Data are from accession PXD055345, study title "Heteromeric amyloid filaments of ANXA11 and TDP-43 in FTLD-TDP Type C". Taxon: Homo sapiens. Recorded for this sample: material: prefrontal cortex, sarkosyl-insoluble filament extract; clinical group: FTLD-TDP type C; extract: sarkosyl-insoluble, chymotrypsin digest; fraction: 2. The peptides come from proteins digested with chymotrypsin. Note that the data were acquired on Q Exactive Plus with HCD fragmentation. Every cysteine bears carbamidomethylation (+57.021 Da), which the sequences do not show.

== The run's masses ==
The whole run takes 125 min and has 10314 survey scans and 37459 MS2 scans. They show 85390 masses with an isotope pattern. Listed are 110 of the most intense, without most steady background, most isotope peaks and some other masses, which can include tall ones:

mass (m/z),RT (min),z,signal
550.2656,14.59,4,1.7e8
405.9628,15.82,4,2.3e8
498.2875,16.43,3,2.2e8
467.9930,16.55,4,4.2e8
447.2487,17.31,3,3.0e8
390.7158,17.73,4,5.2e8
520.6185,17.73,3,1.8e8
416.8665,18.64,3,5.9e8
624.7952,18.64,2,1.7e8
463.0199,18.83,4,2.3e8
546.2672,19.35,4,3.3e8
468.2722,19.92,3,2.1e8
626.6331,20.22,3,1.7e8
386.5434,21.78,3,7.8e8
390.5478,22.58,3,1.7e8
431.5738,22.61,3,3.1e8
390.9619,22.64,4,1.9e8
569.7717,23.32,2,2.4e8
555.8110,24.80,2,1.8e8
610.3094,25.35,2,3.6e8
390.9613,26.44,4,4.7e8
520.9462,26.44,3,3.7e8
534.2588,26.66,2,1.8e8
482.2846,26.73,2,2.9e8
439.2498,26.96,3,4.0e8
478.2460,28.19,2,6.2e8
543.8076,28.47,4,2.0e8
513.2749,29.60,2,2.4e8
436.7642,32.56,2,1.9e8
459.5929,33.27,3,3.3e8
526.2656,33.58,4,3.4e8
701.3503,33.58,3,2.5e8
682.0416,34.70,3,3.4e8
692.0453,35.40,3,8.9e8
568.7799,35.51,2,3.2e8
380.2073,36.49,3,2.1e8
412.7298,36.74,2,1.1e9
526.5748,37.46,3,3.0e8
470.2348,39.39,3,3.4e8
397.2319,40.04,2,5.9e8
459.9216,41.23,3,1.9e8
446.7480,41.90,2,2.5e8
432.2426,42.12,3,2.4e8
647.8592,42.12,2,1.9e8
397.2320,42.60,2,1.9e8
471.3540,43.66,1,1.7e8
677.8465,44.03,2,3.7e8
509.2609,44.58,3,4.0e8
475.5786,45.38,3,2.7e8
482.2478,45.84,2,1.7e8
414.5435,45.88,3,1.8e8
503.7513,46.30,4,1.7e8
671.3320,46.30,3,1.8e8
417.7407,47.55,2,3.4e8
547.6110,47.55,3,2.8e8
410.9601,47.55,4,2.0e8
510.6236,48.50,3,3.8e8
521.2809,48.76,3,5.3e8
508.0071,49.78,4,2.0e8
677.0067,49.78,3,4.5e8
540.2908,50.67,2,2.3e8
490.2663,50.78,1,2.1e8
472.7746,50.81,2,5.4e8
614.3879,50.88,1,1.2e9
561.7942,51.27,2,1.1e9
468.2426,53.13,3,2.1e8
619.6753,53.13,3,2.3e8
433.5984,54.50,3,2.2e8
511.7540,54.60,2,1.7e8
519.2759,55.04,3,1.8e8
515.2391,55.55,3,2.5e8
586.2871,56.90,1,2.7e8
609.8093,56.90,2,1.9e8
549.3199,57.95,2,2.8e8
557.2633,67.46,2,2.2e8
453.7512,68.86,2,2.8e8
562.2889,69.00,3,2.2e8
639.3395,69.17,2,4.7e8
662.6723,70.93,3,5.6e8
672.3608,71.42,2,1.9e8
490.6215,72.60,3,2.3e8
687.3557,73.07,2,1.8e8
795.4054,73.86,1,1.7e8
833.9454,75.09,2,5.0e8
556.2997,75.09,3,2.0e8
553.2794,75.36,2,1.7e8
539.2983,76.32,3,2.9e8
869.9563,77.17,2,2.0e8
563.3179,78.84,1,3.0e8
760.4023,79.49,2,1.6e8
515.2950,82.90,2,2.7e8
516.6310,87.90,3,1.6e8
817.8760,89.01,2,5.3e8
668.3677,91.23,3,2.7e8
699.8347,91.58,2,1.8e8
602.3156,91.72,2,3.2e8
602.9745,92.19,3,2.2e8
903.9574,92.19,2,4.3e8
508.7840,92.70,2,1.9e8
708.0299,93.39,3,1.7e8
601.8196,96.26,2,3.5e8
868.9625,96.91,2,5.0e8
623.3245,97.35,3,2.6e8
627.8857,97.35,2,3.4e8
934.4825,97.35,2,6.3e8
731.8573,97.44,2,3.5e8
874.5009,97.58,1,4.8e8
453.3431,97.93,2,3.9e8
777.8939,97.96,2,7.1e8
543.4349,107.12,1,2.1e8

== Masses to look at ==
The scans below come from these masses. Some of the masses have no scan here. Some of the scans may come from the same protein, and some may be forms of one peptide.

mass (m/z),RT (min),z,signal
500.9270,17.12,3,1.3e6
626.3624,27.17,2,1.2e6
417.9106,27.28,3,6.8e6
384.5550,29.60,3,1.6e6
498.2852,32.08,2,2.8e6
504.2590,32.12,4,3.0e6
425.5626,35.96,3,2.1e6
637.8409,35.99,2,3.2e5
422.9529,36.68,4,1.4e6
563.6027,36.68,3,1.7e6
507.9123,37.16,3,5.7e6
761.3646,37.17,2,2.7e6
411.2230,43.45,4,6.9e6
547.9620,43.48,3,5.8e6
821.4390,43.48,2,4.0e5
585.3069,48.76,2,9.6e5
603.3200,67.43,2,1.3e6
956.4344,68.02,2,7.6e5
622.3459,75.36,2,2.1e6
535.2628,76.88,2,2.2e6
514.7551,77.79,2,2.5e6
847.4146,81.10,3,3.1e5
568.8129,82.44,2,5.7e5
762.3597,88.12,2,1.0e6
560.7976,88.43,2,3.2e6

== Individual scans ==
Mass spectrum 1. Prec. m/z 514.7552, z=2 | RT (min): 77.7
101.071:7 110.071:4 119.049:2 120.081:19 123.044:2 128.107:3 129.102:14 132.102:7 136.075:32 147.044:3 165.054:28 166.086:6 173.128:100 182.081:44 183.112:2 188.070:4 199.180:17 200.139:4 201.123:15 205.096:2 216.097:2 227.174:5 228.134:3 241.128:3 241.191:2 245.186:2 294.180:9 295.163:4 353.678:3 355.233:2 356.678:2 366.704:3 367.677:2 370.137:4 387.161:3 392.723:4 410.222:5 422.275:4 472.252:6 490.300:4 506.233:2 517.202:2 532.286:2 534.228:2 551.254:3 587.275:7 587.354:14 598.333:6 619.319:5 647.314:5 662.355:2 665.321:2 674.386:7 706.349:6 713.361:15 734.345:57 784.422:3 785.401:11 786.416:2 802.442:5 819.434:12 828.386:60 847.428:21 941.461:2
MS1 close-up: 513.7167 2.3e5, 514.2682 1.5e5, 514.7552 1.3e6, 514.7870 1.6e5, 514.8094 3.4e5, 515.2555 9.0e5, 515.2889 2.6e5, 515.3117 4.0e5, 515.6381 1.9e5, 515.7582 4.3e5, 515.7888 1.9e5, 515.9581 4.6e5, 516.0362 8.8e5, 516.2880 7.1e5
Ranking:
1. SLDDRFLY	99%
Source protein: Methanethiol oxidase (SELENBP1, Q13228)
Matched peaks: 120.081 immonium F, 136.075 immonium Y, 173.128 a2, 182.081 y1, 183.112 b2-18, 201.123 b2, 295.163 y2, 367.677 b6^2, 387.161 int. DDR, 532.286 int. DRFL, 534.228 int. DDRF, 587.275 b5, 598.333 y4, 706.349 a6, 713.361 y5, 734.345 b6, 819.434 a7, 828.386 y6, 847.428 b7

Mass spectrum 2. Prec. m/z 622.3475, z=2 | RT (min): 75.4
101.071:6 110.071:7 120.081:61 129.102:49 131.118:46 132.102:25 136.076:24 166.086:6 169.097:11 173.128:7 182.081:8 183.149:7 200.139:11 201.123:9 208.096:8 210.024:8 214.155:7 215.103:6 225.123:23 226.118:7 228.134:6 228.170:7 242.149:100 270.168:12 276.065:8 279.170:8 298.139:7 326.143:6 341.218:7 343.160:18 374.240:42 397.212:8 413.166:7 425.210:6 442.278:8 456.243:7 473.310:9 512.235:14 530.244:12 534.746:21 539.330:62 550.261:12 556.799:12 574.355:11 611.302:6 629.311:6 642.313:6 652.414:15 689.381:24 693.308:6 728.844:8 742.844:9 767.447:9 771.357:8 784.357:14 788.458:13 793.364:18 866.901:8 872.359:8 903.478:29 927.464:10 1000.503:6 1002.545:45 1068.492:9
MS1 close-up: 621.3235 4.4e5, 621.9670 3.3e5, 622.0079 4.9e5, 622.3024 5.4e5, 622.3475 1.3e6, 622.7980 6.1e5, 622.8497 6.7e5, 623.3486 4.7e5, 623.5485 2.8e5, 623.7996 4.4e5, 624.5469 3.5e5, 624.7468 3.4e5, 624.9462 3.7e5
Ranking:
1. LQVDVDTVKGGL	99%
Source protein: Methanethiol oxidase (SELENBP1, Q13228)
Matched peaks: 101.071 immonium Q, 132.102 y1, 214.155 a2, 225.123 b2-17, 228.134 y3-18, 242.149 b2, 279.170 y6-17^2, 341.218 b3, 343.160 int. QVD, 374.240 y4, 456.243 b4, 473.310 y5, 556.799 b11^2, 574.355 y6, 689.381 y7, 788.458 y8, 903.478 y9, 1002.545 y10

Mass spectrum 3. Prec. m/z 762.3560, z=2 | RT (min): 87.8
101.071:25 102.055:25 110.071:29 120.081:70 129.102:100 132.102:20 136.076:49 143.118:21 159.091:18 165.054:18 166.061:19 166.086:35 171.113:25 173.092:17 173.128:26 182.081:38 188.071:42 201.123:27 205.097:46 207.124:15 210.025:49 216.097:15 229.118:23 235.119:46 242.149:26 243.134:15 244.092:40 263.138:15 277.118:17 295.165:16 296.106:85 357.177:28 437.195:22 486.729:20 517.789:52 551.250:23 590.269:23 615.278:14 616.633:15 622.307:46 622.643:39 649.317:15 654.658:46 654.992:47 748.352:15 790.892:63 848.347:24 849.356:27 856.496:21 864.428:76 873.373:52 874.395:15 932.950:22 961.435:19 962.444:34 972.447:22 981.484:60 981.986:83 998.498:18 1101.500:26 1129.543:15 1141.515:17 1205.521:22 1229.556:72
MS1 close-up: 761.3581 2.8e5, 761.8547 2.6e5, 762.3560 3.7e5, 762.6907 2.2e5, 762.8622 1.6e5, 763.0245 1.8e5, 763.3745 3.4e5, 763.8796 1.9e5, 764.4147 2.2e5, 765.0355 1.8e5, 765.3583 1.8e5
Ranking:
1. RDGFNPADVEAGLY	90%
Source protein: Methanethiol oxidase (SELENBP1, Q13228)
Matched peaks: 102.055 immonium E, 120.081 immonium F, 136.076 immonium Y, 182.081 y1, 242.149 int. AGL, 295.165 y2, 357.177 int. VEAG, 437.195 b8^2, 486.729 b9^2, 551.250 b10^2, 590.269 b5, 615.278 b12^2, 748.352 y7-18, 873.373 b8, 972.447 b9, 1101.500 b10, 1229.556 b12

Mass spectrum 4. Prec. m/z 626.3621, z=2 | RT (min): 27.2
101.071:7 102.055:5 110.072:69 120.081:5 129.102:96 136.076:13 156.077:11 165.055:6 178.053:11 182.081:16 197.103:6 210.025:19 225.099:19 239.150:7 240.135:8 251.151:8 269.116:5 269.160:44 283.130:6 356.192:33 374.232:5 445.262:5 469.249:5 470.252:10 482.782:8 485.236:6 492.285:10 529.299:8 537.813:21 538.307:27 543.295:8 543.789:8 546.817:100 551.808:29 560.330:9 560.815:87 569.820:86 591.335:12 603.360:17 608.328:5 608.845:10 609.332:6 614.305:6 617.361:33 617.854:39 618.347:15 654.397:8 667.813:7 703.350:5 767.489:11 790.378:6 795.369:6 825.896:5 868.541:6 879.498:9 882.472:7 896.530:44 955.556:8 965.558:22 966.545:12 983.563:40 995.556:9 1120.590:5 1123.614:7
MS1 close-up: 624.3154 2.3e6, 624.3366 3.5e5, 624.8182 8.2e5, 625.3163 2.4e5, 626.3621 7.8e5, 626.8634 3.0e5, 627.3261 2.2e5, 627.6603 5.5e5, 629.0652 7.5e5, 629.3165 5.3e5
Ranking:
1. KQIRQLESHL	99%
Source protein: Peroxisomal membrane protein 11B (PEX11B, O96011)
Matched peaks: 101.071 immonium Q, 102.055 immonium E, 110.072 immonium H, 197.103 int. SH-28, 225.099 int. SH, 239.150 b2-18, 240.135 b2-17, 251.151 y2-18, 269.160 y2, 356.192 y3, 485.236 y4, 492.285 b8^2, 551.808 b9-18^2, 560.815 b9^2, 617.361 precursor-18^2, 617.854 precursor-17^2, 654.397 b5, 767.489 b6, 868.541 a7, 879.498 b7-17, 882.472 y7, 896.530 b7, 965.558 b8-18, 966.545 b8-17, 983.563 b8, 995.556 y8, 1123.614 y9

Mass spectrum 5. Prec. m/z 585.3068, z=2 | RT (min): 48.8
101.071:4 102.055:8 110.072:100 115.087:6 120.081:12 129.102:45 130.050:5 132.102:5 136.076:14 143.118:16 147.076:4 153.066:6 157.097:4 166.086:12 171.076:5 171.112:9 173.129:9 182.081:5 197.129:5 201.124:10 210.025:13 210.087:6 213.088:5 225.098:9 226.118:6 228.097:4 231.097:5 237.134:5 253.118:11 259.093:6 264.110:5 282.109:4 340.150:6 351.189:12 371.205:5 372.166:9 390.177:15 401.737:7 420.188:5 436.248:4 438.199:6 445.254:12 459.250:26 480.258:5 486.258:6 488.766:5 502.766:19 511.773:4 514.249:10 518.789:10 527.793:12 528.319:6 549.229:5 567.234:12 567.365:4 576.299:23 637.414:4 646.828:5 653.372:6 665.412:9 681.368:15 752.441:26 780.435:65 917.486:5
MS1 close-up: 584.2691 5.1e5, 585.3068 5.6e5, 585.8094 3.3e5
Ranking:
1. DVRPGGVVHSF	99%
Source protein: Myeloid-derived growth factor (MYDGF, Q969H8)
Matched peaks: 110.072 immonium H, 120.081 immonium F, 129.102 int. GV-28, 157.097 int. GV, 166.086 y1, 225.098 int. HS, 237.134 int. VH, 253.118 y2, 371.205 b3, 372.166 y3-18, 390.177 y3, 459.250 b9^2, 502.766 b10^2, 518.789 y10-18^2, 527.793 y10^2, 576.299 precursor-18^2, 653.372 a7, 681.368 b7, 752.441 a8, 780.435 b8, 917.486 b9

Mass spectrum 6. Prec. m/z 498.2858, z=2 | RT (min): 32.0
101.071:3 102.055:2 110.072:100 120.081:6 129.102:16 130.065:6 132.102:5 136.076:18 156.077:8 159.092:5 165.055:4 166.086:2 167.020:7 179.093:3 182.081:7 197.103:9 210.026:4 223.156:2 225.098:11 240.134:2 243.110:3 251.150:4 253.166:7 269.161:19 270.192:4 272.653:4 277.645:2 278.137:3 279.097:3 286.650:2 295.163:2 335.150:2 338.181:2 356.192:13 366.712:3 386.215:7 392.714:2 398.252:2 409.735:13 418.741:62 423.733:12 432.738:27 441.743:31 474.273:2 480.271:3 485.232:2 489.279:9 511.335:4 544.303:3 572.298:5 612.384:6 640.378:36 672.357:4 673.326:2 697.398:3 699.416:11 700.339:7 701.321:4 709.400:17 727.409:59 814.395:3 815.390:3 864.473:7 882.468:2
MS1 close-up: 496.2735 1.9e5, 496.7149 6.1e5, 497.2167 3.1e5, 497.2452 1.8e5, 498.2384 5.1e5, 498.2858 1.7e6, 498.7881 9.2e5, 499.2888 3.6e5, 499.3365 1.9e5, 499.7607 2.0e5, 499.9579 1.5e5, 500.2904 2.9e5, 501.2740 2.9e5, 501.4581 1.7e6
Against scan 4, the neutral mass is about 256.15 Da lighter. Recurring here: scan 4's y2, y3 and y4. Shifted by that mass, divided by the ion's charge: that scan's b5 to 398.252 (b3 here), b6 to 511.335 (b4 here), b7 to 640.378 (b5 here), b8 to 727.409 (b6 here), b9^2 to 432.738 (b7^2 here).
Ranking:
1. IRQLESHL	99%
Source protein: Peroxisomal membrane protein 11B (PEX11B, O96011)
Matched peaks: 101.071 immonium Q, 102.055 immonium E, 110.072 immonium H, 132.102 y1, 197.103 int. SH-28, 225.098 int. SH, 251.150 y2-18, 253.166 b2-17, 269.161 y2, 270.192 b2, 338.181 y3-18, 356.192 y3, 398.252 b3, 423.733 b7-18^2, 432.738 b7^2, 441.743 y7^2, 485.232 y4, 489.279 precursor-18^2, 511.335 b4, 612.384 a5, 640.378 b5, 699.416 a6, 709.400 b6-18, 727.409 b6, 864.473 b7

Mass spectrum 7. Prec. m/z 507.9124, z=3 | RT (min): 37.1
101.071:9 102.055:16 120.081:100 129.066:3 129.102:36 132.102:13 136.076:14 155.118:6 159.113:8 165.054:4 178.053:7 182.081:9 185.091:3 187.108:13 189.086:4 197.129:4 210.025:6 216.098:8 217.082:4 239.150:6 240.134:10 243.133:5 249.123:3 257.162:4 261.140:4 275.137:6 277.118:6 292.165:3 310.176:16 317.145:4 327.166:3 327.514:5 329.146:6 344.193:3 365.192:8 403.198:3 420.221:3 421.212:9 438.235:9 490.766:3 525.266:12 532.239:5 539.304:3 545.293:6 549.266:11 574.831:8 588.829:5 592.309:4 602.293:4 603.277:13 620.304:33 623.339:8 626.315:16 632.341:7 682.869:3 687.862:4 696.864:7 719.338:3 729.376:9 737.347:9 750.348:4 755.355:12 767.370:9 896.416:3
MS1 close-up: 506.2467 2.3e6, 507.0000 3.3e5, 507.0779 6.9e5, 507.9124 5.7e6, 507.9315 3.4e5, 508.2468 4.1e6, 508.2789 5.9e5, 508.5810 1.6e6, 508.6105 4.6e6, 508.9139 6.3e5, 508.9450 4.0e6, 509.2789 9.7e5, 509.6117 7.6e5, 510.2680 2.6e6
Ranking:
1. KYEQAFETSQKY	99%
Source protein: Protein yippee-like 4 (YPEL4, Q96NS1)
Matched peaks: 101.071 immonium Q, 102.055 immonium E, 120.081 immonium F, 136.076 immonium Y, 182.081 y1, 189.086 int. TS, 216.098 int. SQ, 249.123 int. FE-28, 257.162 int. QK, 275.137 b4^2, 277.118 int. FE, 292.165 b2, 310.176 y2, 317.145 int. TSQ, 329.146 int. EQA, 344.193 int. SQK, 403.198 b3-18, 420.221 y3-18, 421.212 b3, 438.235 y3, 525.266 y4, 532.239 b4-17, 549.266 b4, 592.309 a5, 602.293 b5-18, 603.277 b5-17, 620.304 b5, 626.315 y5, 737.347 y6-18, 750.348 b6-17, 755.355 y6, 767.370 b6, 896.416 b7

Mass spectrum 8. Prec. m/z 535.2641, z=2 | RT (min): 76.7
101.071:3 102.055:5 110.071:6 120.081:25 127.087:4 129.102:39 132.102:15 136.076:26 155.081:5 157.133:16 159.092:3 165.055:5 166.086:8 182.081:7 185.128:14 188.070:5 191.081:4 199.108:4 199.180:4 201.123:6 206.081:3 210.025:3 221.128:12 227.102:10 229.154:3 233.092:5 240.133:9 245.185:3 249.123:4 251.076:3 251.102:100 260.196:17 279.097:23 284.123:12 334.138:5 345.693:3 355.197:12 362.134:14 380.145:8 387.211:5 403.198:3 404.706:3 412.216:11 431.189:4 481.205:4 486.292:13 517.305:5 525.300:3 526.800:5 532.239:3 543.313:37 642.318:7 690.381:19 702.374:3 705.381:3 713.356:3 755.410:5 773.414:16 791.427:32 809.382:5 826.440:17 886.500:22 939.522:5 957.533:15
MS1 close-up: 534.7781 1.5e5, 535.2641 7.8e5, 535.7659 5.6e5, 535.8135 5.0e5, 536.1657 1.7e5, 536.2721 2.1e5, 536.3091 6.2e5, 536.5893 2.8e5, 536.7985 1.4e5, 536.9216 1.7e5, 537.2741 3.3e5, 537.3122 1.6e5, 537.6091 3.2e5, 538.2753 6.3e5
Ranking:
1. DYTFGPEKL	99%
Source protein: Actin-related protein 2 (ACTR2, P61160)
Matched peaks: 102.055 immonium E, 120.081 immonium F, 127.087 int. GP-28, 132.102 y1, 136.076 immonium Y, 155.081 int. GP, 199.108 int. PE-28, 221.128 int. TF-28, 227.102 int. PE, 249.123 int. TF, 251.102 a2, 260.196 y2, 279.097 b2, 284.123 int. GPE, 345.693 y6^2, 355.197 int. PEK, 362.134 b3-18, 380.145 b3, 387.211 y7-18^2, 403.198 int. TFGP, 412.216 int. GPEK, 431.189 int. FGPE, 486.292 y4, 525.300 y5-18, 543.313 y5, 690.381 y6, 773.414 y7-18, 791.427 y7

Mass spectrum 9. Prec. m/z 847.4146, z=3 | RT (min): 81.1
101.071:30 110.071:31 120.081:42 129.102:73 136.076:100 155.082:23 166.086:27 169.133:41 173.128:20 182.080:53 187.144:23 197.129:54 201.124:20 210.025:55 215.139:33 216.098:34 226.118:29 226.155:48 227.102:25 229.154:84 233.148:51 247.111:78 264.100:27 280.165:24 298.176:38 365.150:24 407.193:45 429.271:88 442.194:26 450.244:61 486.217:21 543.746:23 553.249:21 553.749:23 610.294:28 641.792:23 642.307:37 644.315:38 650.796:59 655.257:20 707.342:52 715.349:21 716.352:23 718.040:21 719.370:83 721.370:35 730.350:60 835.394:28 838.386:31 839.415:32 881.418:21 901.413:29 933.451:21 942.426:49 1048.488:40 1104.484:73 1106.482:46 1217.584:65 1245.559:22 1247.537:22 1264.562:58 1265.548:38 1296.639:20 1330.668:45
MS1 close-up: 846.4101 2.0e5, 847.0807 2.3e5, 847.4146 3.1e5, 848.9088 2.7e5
Ranking:
1. RNTGTEAPDYLATVDVDPKSPQY picked at isotope +3	90%
Source protein: Methanethiol oxidase (SELENBP1, Q13228)
Matched peaks: 101.071 immonium Q, 136.076 immonium Y, 182.080 y1, 407.193 y3, 553.249 b10^2, 553.749 b10^2+i, 719.370 y6, 730.350 b7, 901.413 b17-17^2, 933.451 y8, 942.426 b9, 1048.488 y9

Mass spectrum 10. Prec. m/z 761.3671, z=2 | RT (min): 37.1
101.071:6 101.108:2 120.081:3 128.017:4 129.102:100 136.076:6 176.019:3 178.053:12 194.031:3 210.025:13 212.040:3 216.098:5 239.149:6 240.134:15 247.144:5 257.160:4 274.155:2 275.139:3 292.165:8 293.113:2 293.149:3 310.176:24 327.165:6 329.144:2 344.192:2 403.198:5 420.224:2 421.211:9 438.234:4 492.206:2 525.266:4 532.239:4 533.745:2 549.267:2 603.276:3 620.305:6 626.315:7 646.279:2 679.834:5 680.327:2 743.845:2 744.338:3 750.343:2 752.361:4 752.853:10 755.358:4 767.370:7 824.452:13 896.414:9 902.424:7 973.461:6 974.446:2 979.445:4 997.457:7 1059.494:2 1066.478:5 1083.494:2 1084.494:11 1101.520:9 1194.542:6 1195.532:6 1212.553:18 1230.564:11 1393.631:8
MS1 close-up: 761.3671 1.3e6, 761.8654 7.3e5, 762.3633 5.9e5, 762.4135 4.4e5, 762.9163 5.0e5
Same neutral mass as scan 7, in a different charge state and at about the same time. The peaks in common include scan 7's b5, b6, b7, y2, y3, y4, y5 and y6.
Ranking:
1. KYEQAFETSQKY	99%
Source protein: Protein yippee-like 4 (YPEL4, Q96NS1)
Matched peaks: 101.071 immonium Q, 101.108 a1, 120.081 immonium F, 136.076 immonium Y, 216.098 int. SQ, 257.160 int. QK, 274.155 b2-18, 275.139 b2-17, 292.165 b2, 293.113 int. YE, 293.149 y2-17, 310.176 y2, 329.144 int. EQA, 344.192 int. SQK, 403.198 b3-18, 420.224 y3-18, 421.211 b3, 438.234 y3, 492.206 int. YEQA, 525.266 y4, 532.239 b4-17, 533.745 b9-18^2, 549.267 b4, 603.276 b5-17, 620.305 b5, 626.315 y5, 750.343 b6-17, 752.361 precursor-18^2, 752.853 precursor-17^2, 755.358 y6, 767.370 b6, 896.414 b7, 902.424 y7, 973.461 y8, 979.445 b8-18, 997.457 b8, 1066.478 b9-18, 1084.494 b9, 1101.520 y9, 1194.542 b10-18, 1195.532 b10-17, 1212.553 b10, 1230.564 y10, 1393.631 y11

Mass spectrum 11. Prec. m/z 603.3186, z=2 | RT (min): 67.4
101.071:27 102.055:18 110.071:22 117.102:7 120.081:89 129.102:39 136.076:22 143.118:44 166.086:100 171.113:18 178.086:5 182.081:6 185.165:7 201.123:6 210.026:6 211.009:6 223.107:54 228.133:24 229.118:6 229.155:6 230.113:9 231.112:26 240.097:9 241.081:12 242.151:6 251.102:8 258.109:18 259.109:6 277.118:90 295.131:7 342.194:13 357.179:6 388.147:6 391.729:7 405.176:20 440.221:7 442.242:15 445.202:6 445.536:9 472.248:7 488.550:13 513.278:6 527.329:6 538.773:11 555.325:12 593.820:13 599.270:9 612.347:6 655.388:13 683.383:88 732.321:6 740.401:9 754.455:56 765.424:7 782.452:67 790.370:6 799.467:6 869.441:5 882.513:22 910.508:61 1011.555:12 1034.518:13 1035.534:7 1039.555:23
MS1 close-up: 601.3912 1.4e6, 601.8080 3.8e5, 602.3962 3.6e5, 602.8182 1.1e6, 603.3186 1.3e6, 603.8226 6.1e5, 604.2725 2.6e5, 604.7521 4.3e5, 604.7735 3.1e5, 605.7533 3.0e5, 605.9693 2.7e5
Ranking:
1. AVDRLQVQEF picked at isotope +1	99%
Source protein: 1-phosphatidylinositol 4,5-bisphosphate phosphodiesterase gamma-1 (PLCG1, P19174)
Matched peaks: 101.071 immonium Q, 102.055 immonium E, 120.081 immonium F, 143.118 a2, 166.086 y1, 171.113 b2, 228.133 int. QV, 230.113 int. QE-28, 240.097 int. QE-18, 242.151 int. LQ, 258.109 int. QE, 277.118 y2-18, 295.131 y2, 342.194 b6^2, 357.179 int. VQE, 391.729 b7^2, 405.176 y3-18, 442.242 b4, 513.278 int. DRLQ, 527.329 a5, 555.325 b5, 593.820 precursor-18^2, 655.388 a6, 683.383 b6, 754.455 a7, 765.424 b7-17, 782.452 b7, 882.513 a8, 910.508 b8, 1011.555 a9, 1034.518 y8, 1039.555 b9

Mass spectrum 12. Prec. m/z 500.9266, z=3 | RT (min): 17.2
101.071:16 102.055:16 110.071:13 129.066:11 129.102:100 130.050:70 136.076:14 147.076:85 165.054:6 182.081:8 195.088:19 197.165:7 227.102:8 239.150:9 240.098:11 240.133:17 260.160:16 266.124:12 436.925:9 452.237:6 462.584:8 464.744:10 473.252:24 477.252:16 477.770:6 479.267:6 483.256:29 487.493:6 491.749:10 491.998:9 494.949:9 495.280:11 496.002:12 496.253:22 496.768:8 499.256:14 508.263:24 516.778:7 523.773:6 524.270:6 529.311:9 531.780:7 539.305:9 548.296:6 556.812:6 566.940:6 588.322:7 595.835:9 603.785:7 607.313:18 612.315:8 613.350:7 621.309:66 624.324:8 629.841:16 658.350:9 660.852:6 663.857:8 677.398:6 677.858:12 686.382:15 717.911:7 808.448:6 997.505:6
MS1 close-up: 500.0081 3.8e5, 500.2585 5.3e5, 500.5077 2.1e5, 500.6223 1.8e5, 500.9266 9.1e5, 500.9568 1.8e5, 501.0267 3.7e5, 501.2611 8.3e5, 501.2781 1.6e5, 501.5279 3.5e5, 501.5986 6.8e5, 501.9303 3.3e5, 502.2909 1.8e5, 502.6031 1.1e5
Ranking:
1. GHALQRHGASPELQ	90%
Source protein: Peroxisomal membrane protein 11B (PEX11B, O96011)
Matched peaks: 101.071 immonium Q, 102.055 immonium E, 110.071 immonium H, 129.066 y1-18, 130.050 y1-17, 147.076 y1, 195.088 b2, 260.160 y2, 266.124 b3, 464.744 b9^2, 499.256 b10-18^2, 508.263 b10^2, 621.309 b12^2, 997.505 b10-18

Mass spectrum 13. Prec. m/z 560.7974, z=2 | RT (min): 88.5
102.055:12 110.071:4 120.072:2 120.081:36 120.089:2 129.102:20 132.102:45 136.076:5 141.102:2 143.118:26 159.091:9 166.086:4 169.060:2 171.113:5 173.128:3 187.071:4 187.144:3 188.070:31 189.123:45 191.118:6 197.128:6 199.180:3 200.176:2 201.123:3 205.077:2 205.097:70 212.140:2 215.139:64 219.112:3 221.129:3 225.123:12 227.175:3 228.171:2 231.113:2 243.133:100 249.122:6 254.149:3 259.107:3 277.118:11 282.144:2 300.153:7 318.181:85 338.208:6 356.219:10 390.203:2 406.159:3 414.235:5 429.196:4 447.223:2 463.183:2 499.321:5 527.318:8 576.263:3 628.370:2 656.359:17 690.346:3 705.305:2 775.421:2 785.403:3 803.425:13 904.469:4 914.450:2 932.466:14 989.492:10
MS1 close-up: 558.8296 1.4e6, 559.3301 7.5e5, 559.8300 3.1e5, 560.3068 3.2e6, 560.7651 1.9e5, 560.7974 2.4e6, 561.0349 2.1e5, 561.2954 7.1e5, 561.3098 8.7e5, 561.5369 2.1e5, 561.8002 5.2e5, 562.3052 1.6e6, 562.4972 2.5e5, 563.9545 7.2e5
Ranking:
1. KVGEIEFEGL	99%
Source protein: Gamma-adducin (ADD3, Q9UEY8)
Matched peaks: 102.055 immonium E, 120.081 immonium F, 132.102 y1, 171.113 y2-18, 189.123 y2, 200.176 a2, 228.171 b2, 300.153 y3-18, 390.203 int. IEF, 406.159 int. EFE, 414.235 b4, 429.196 int. GEIE, 447.223 y4-18, 463.183 int. EFEG, 499.321 a5, 527.318 b5, 576.263 y5-18, 628.370 a6, 656.359 b6, 803.425 b7, 932.466 b8, 989.492 b9

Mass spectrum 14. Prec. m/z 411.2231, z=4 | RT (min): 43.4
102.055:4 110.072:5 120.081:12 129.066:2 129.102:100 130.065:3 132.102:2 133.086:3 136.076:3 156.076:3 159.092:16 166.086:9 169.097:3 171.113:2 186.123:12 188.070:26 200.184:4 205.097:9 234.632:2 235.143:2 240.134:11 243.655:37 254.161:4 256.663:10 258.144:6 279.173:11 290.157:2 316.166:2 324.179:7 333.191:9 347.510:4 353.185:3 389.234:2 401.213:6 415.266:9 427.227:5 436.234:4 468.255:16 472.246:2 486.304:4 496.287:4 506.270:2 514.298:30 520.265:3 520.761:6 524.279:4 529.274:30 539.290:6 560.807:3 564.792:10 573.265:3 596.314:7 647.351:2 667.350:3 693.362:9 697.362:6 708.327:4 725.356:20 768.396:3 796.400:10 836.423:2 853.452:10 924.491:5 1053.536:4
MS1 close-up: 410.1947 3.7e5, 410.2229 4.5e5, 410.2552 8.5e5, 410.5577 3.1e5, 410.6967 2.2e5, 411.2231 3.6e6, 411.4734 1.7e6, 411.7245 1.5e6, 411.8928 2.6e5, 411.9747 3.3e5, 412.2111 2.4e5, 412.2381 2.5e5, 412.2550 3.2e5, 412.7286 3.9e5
Ranking:
1. AGKSGLAPRVDQEKW	99%
Source protein: Peroxisomal membrane protein 11B (PEX11B, O96011)
Matched peaks: 102.055 immonium E, 120.081 b3-18^2, 129.066 b2, 159.092 immonium W, 205.097 y1, 240.134 b3-17, 258.144 int. SGL, 316.166 y2-17, 333.191 y2, 353.185 y8^3, 401.213 b5, 468.255 int. PRVD, 486.304 a6, 496.287 b6-18, 514.298 b6, 520.265 y8-18^2, 520.761 y8-17^2, 524.279 y14^3, 529.274 y8^2, 564.792 y9^2, 573.265 y4-17, 596.314 int. PRVDQ, 693.362 y12^2, 725.356 int. PRVDQE

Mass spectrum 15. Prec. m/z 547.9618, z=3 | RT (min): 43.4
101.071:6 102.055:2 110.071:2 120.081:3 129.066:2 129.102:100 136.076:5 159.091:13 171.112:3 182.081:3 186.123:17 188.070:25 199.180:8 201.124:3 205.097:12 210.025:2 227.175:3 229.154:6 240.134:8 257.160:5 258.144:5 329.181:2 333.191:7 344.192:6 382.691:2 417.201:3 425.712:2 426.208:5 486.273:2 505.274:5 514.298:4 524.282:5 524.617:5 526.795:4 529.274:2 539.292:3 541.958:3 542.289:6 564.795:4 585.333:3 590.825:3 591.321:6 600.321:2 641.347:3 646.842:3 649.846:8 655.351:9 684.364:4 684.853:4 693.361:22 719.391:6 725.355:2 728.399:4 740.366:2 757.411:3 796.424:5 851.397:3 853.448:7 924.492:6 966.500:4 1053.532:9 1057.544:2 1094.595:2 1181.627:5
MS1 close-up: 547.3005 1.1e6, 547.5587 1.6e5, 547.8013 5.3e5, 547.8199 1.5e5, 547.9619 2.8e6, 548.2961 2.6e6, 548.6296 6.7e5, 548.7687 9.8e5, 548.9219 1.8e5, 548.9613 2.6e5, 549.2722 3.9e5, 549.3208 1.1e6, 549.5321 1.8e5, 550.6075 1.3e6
The same neutral mass as scan 14, at another charge and at about the same time. Recurring here: scan 14's b2, b6, y1, y2, y8^2, y9^2, y12^2 and y14^3.
Ranking:
1. AGKSGLAPRVDQEKW	99%
Source protein: Peroxisomal membrane protein 11B (PEX11B, O96011)
Matched peaks: 101.071 a2, 102.055 immonium E, 120.081 b3-18^2, 129.066 b2, 159.091 immonium W, 205.097 y1, 240.134 b3-17, 257.160 b3, 258.144 int. SGL, 329.181 int. SGLA, 333.191 y2, 344.192 b4, 505.274 y13^3, 514.298 b6, 524.282 y14^3, 524.617 y14^3+i, 526.795 b11^2, 529.274 y8^2, 541.958 precursor-18^3, 542.289 precursor-17^3, 564.795 y9^2, 585.333 b7, 590.825 b12^2, 649.846 y11^2, 655.351 b13^2, 684.364 y12-18^2, 684.853 y12-17^2, 693.361 y12^2, 719.391 b14^2, 725.355 int. PRVDQE, 757.411 y13^2, 1057.544 y8

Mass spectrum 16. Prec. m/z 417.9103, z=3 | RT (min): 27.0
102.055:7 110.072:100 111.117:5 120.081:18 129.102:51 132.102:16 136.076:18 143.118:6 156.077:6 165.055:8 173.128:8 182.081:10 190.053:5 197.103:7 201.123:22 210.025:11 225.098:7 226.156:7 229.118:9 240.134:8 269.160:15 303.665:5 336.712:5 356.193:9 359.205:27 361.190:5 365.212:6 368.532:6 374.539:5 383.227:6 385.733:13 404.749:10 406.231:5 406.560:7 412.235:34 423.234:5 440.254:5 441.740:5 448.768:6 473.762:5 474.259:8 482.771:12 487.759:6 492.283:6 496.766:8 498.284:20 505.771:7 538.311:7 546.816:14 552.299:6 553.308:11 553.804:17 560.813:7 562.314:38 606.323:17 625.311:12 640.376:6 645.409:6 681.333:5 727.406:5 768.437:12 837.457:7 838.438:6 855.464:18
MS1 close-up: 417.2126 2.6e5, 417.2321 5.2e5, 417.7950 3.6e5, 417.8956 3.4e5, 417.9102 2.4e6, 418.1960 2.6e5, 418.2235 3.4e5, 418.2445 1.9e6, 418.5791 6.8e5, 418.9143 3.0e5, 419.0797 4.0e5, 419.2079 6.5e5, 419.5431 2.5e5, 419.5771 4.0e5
The same neutral mass as scan 4, at another charge and at about the same time. The peaks in common include scan 4's b8^2, b9^2, y2 and y3.
Ranking:
1. KQIRQLESHL	99%
Source protein: Peroxisomal membrane protein 11B (PEX11B, O96011)
Matched peaks: 102.055 immonium E, 110.072 immonium H, 132.102 y1, 197.103 int. SH-28, 225.098 int. SH, 240.134 b2-17, 269.160 y2, 356.193 y3, 412.235 precursor-17^3, 440.254 b7-17^2, 441.740 y7^2, 448.768 b7^2, 492.283 b8^2, 498.284 y8^2, 552.299 b9-17^2, 553.308 y9-18^2, 553.804 y9-17^2, 560.813 b9^2, 562.314 y9^2

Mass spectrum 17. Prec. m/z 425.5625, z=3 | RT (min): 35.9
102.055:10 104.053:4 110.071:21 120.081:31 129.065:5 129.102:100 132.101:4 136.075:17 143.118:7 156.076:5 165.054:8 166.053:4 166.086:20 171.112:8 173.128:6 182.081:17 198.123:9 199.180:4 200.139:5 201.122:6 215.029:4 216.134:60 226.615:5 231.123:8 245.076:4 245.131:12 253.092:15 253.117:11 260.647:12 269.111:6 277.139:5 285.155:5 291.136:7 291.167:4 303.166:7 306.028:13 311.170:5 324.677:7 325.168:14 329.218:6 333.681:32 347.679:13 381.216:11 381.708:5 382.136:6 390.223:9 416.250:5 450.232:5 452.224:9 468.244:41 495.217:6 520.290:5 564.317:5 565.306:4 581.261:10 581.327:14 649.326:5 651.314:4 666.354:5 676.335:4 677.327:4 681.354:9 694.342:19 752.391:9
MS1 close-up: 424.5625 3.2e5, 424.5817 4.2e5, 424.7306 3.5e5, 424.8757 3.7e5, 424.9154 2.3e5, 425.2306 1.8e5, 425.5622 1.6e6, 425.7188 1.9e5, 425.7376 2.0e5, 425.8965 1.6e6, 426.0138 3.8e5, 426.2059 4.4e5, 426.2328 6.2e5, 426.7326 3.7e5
Ranking:
1. AKHDELISKSF	99%
Source protein: Protein yippee-like 4 (YPEL4, Q96NS1)
Matched peaks: 102.055 immonium E, 110.071 immonium H, 120.081 immonium F, 166.086 y1, 200.139 b2, 226.615 b4^2, 253.117 y2, 285.155 int. SKS-18, 291.136 b5^2, 291.167 y5^2, 303.166 int. SKS, 329.218 int. ISK, 347.679 b6^2, 381.216 y3, 382.136 int. HDE, 416.250 int. ISKS, 450.232 y4-18, 452.224 b4, 468.244 y4, 495.217 int. HDEL, 581.261 b5, 581.327 y5, 666.354 a6, 676.335 b6-18, 677.327 b6-17, 694.342 b6

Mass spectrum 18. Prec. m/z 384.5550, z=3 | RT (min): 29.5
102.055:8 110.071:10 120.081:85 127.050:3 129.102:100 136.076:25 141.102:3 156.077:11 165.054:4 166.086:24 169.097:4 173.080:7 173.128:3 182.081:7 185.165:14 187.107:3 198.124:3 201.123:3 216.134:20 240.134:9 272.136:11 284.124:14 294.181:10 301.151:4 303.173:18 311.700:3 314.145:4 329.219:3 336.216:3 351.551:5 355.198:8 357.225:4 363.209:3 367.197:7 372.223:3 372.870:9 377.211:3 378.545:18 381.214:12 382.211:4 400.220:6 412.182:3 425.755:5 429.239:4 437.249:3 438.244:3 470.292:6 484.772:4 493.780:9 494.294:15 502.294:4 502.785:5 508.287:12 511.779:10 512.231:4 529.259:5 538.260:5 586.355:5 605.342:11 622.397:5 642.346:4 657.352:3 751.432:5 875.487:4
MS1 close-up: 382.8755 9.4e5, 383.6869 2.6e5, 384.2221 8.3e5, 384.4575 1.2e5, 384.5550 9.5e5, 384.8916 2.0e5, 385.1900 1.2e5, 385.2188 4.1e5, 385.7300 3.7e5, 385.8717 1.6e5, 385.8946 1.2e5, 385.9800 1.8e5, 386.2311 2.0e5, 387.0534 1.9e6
Ranking:
1. KGDVEKLSKF picked at isotope +1	99%
Source protein: Actin-related protein 2 (ACTR2, P61160)
Matched peaks: 102.055 immonium E, 120.081 immonium F, 166.086 y1, 169.097 b2-17, 284.124 b3-17, 294.181 y2, 301.151 b3, 311.700 y5^2, 329.219 int. KLS, 372.223 a4, 377.211 b7-17^2, 378.545 precursor-17^3, 381.214 y3, 382.211 b4-18, 400.220 b4, 425.755 y7^2, 429.239 b8^2, 484.772 b9-17^2, 494.294 y4, 511.779 y9^2, 512.231 b5-17, 529.259 b5, 622.397 y5, 657.352 b6, 751.432 y6

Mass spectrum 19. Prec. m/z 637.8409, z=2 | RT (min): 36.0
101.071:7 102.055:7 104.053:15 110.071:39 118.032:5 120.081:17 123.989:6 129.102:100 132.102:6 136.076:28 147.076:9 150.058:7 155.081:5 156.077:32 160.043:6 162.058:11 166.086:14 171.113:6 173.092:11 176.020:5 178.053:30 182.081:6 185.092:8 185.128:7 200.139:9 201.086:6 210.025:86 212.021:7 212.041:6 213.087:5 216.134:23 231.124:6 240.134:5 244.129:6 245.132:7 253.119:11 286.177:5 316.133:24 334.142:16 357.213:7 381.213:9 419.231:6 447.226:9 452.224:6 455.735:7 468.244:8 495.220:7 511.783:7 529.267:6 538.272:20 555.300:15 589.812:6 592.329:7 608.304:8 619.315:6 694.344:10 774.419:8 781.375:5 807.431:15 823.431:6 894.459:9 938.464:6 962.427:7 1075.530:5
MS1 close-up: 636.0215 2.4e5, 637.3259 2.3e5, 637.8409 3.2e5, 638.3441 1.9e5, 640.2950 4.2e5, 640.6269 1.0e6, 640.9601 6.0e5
The same neutral mass as scan 17, in a different charge state and at about the same time. The peaks in common include scan 17's b2, b4, b6, y1, y2, y3 and y4.
Ranking:
1. AKHDELISKSF	98%
Source protein: Protein yippee-like 4 (YPEL4, Q96NS1)
Matched peaks: 102.055 immonium E, 110.071 immonium H, 120.081 immonium F, 166.086 y1, 200.139 b2, 253.119 y2, 381.213 y3, 452.224 b4, 468.244 y4, 495.220 int. HDEL, 511.783 b9^2, 529.267 y9-18^2, 538.272 y9^2, 555.300 b10^2, 694.344 b6, 807.431 b7, 894.459 b8, 1075.530 y9

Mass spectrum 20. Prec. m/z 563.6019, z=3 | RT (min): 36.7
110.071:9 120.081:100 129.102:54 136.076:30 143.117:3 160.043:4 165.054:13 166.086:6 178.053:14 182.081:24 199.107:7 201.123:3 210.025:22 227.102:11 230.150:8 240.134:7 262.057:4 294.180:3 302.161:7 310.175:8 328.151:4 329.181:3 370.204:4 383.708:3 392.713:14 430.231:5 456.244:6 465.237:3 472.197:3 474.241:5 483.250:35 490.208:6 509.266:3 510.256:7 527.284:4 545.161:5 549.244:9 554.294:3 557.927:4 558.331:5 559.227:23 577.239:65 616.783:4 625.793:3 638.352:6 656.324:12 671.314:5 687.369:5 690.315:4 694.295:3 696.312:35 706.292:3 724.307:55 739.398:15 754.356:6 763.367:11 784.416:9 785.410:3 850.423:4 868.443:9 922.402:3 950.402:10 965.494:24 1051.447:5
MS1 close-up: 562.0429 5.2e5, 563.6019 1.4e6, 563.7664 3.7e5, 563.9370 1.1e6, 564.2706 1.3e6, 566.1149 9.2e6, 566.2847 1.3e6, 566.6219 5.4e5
Ranking:
1. RDMSSFPETKAEKY	99%
Source protein: 1-phosphatidylinositol 4,5-bisphosphate phosphodiesterase gamma-1 (PLCG1, P19174)
Matched peaks: 120.081 immonium F, 136.076 immonium Y, 182.081 y1, 199.107 int. PE-28, 227.102 int. PE, 230.150 int. TK, 310.175 y2, 328.151 int. PET, 329.181 int. KAE, 370.204 y6^2, 430.231 int. ETKA, 456.244 int. PETK, 472.197 b4-18, 474.241 y8-18^2, 483.250 y8^2, 490.208 b4, 510.256 y4, 527.284 int. PETKA, 549.244 a5, 557.927 precursor-17^3, 559.227 b5-18, 577.239 b5, 616.783 b11-18^2, 625.793 b11^2, 638.352 y5, 656.324 int. PETKAE, 690.315 b12^2, 696.312 a6, 706.292 b6-18, 724.307 b6, 739.398 y6, 850.423 y7-18, 868.443 y7, 922.402 a8, 950.402 b8, 965.494 y8, 1051.447 b9

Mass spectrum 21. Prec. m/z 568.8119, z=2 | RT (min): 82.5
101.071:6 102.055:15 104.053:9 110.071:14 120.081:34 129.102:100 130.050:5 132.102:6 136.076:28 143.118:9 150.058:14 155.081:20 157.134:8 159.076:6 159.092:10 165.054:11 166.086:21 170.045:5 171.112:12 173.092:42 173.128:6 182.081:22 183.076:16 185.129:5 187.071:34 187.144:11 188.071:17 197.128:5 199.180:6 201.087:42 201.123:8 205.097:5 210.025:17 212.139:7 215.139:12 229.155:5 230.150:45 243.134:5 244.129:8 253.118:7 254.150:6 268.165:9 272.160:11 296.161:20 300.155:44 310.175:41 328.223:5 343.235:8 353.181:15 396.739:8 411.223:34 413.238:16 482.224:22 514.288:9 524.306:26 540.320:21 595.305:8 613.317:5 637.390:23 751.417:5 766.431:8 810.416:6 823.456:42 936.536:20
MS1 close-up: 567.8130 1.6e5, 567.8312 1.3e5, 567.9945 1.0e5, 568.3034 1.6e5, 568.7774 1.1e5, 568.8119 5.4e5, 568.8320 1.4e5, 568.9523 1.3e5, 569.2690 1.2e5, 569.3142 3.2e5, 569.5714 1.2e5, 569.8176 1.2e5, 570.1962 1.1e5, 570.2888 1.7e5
Ranking:
1. EALGEIITKY	99%
Source protein: Cotranscriptional regulator ARB2A (ARB2A, Q8WUF8)
Matched peaks: 102.055 a1, 136.076 immonium Y, 143.118 int. LG-28, 157.134 int. AL-28, 159.076 int. GE-28, 171.112 int. LG, 173.092 a2, 182.081 y1, 183.076 b2-18, 185.129 int. AL, 187.071 int. GE, 187.144 int. IT-28, 197.128 int. IT-18, 201.087 b2, 212.139 int. TK-18, 215.139 int. IT, 230.150 int. TK, 243.134 int. EI, 296.161 b3-18, 300.155 int. LGE, 310.175 y2, 328.223 int. IIT, 343.235 int. ITK, 353.181 b4-18, 411.223 y3, 413.238 int. LGEI, 482.224 b5-18, 524.306 y4, 595.305 b6-18, 613.317 b6, 637.390 y5, 766.431 y6, 823.456 y7, 936.536 y8

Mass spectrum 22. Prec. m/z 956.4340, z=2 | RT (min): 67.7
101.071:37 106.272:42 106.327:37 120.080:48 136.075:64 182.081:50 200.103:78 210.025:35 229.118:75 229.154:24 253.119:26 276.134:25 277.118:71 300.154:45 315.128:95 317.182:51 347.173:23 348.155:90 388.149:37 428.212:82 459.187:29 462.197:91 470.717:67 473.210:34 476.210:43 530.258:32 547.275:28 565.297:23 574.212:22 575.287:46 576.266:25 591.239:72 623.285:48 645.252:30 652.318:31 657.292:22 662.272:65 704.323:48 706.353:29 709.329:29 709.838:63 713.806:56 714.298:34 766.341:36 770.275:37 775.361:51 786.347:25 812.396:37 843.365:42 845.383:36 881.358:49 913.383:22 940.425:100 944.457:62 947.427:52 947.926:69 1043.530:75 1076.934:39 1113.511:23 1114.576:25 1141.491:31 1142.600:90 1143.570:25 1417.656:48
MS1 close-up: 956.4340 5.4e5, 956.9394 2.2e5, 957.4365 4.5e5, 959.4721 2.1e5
Ranking:
1. [Acetyl]-MDSQGRKVVVCDNGTGF	90%
Source protein: Actin-related protein 2 (ACTR2, P61160)
Matched peaks: 101.071 immonium Q, 120.080 immonium F, 709.329 b12^2, 766.341 b13^2, 770.275 y7, 786.347 b14-17^2, 812.396 y15^2, 845.383 b7, 944.457 b8, 947.427 precursor-18^2, 947.926 precursor-17^2, 1043.530 b9, 1142.600 b10, 1417.656 b12

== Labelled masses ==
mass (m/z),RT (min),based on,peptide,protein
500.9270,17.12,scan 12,GHALQRHGASPELQ,PEX11B
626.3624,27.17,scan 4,KQIRQLESHL,PEX11B
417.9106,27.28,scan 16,KQIRQLESHL,PEX11B
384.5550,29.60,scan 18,KGDVEKLSKF picked at isotope +1,ACTR2
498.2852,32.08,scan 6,IRQLESHL,PEX11B
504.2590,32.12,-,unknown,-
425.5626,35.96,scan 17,AKHDELISKSF,YPEL4
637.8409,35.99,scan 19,AKHDELISKSF,YPEL4
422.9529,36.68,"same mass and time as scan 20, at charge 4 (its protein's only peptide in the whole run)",RDMSSFPETKAEKY,PLCG1 (rests on one peptide)
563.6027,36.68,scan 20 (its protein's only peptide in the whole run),RDMSSFPETKAEKY,PLCG1 (rests on one peptide)
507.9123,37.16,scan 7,KYEQAFETSQKY,YPEL4
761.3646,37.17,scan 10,KYEQAFETSQKY,YPEL4
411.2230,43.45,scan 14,AGKSGLAPRVDQEKW,PEX11B
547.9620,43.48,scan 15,AGKSGLAPRVDQEKW,PEX11B
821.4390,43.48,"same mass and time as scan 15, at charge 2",AGKSGLAPRVDQEKW,PEX11B
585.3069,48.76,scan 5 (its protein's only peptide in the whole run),DVRPGGVVHSF,MYDGF (rests on one peptide)
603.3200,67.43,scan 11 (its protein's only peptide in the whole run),AVDRLQVQEF picked at isotope +1,PLCG1 (rests on one peptide)
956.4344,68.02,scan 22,[Acetyl]-MDSQGRKVVVCDNGTGF,ACTR2
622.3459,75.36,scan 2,LQVDVDTVKGGL,SELENBP1
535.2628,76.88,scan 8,DYTFGPEKL,ACTR2
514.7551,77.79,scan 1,SLDDRFLY,SELENBP1
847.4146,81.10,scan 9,RNTGTEAPDYLATVDVDPKSPQY picked at isotope +3,SELENBP1
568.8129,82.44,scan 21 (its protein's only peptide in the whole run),EALGEIITKY,ARB2A (rests on one peptide)
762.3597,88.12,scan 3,RDGFNPADVEAGLY,SELENBP1
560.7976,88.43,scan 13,KVGEIEFEGL,ADD3

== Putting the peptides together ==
- Scans 1, 2, 3 and 9: 4 peptides of Methanethiol oxidase (SELENBP1, Q13228). These scans cover residues 34-56, 211-224, 316-323 and 425-436 of its 472 residues.
- Scans 4, 6, 12, 14, 15 and 16: 4 peptides of Peroxisomal membrane protein 11B (PEX11B, O96011). These scans cover residues 29-52 and 105-119 of its 259 residues.
- Scans 7, 10, 17 and 19: 2 peptides of Protein yippee-like 4 (YPEL4, Q96NS1). These scans cover residues 39-49 and 97-108 of its 127 residues.
- Scans 8, 18 and 22: 3 peptides of Actin-related protein 2 (ACTR2, P61160). These scans cover residues 1-17, 90-98 and 331-340 of its 394 residues.
- Scans 11 and 20: 2 peptides of 1-phosphatidylinositol 4,5-bisphosphate phosphodiesterase gamma-1 (PLCG1, P19174). These scans cover residues 267-276 and 978-991 of its 1290 residues.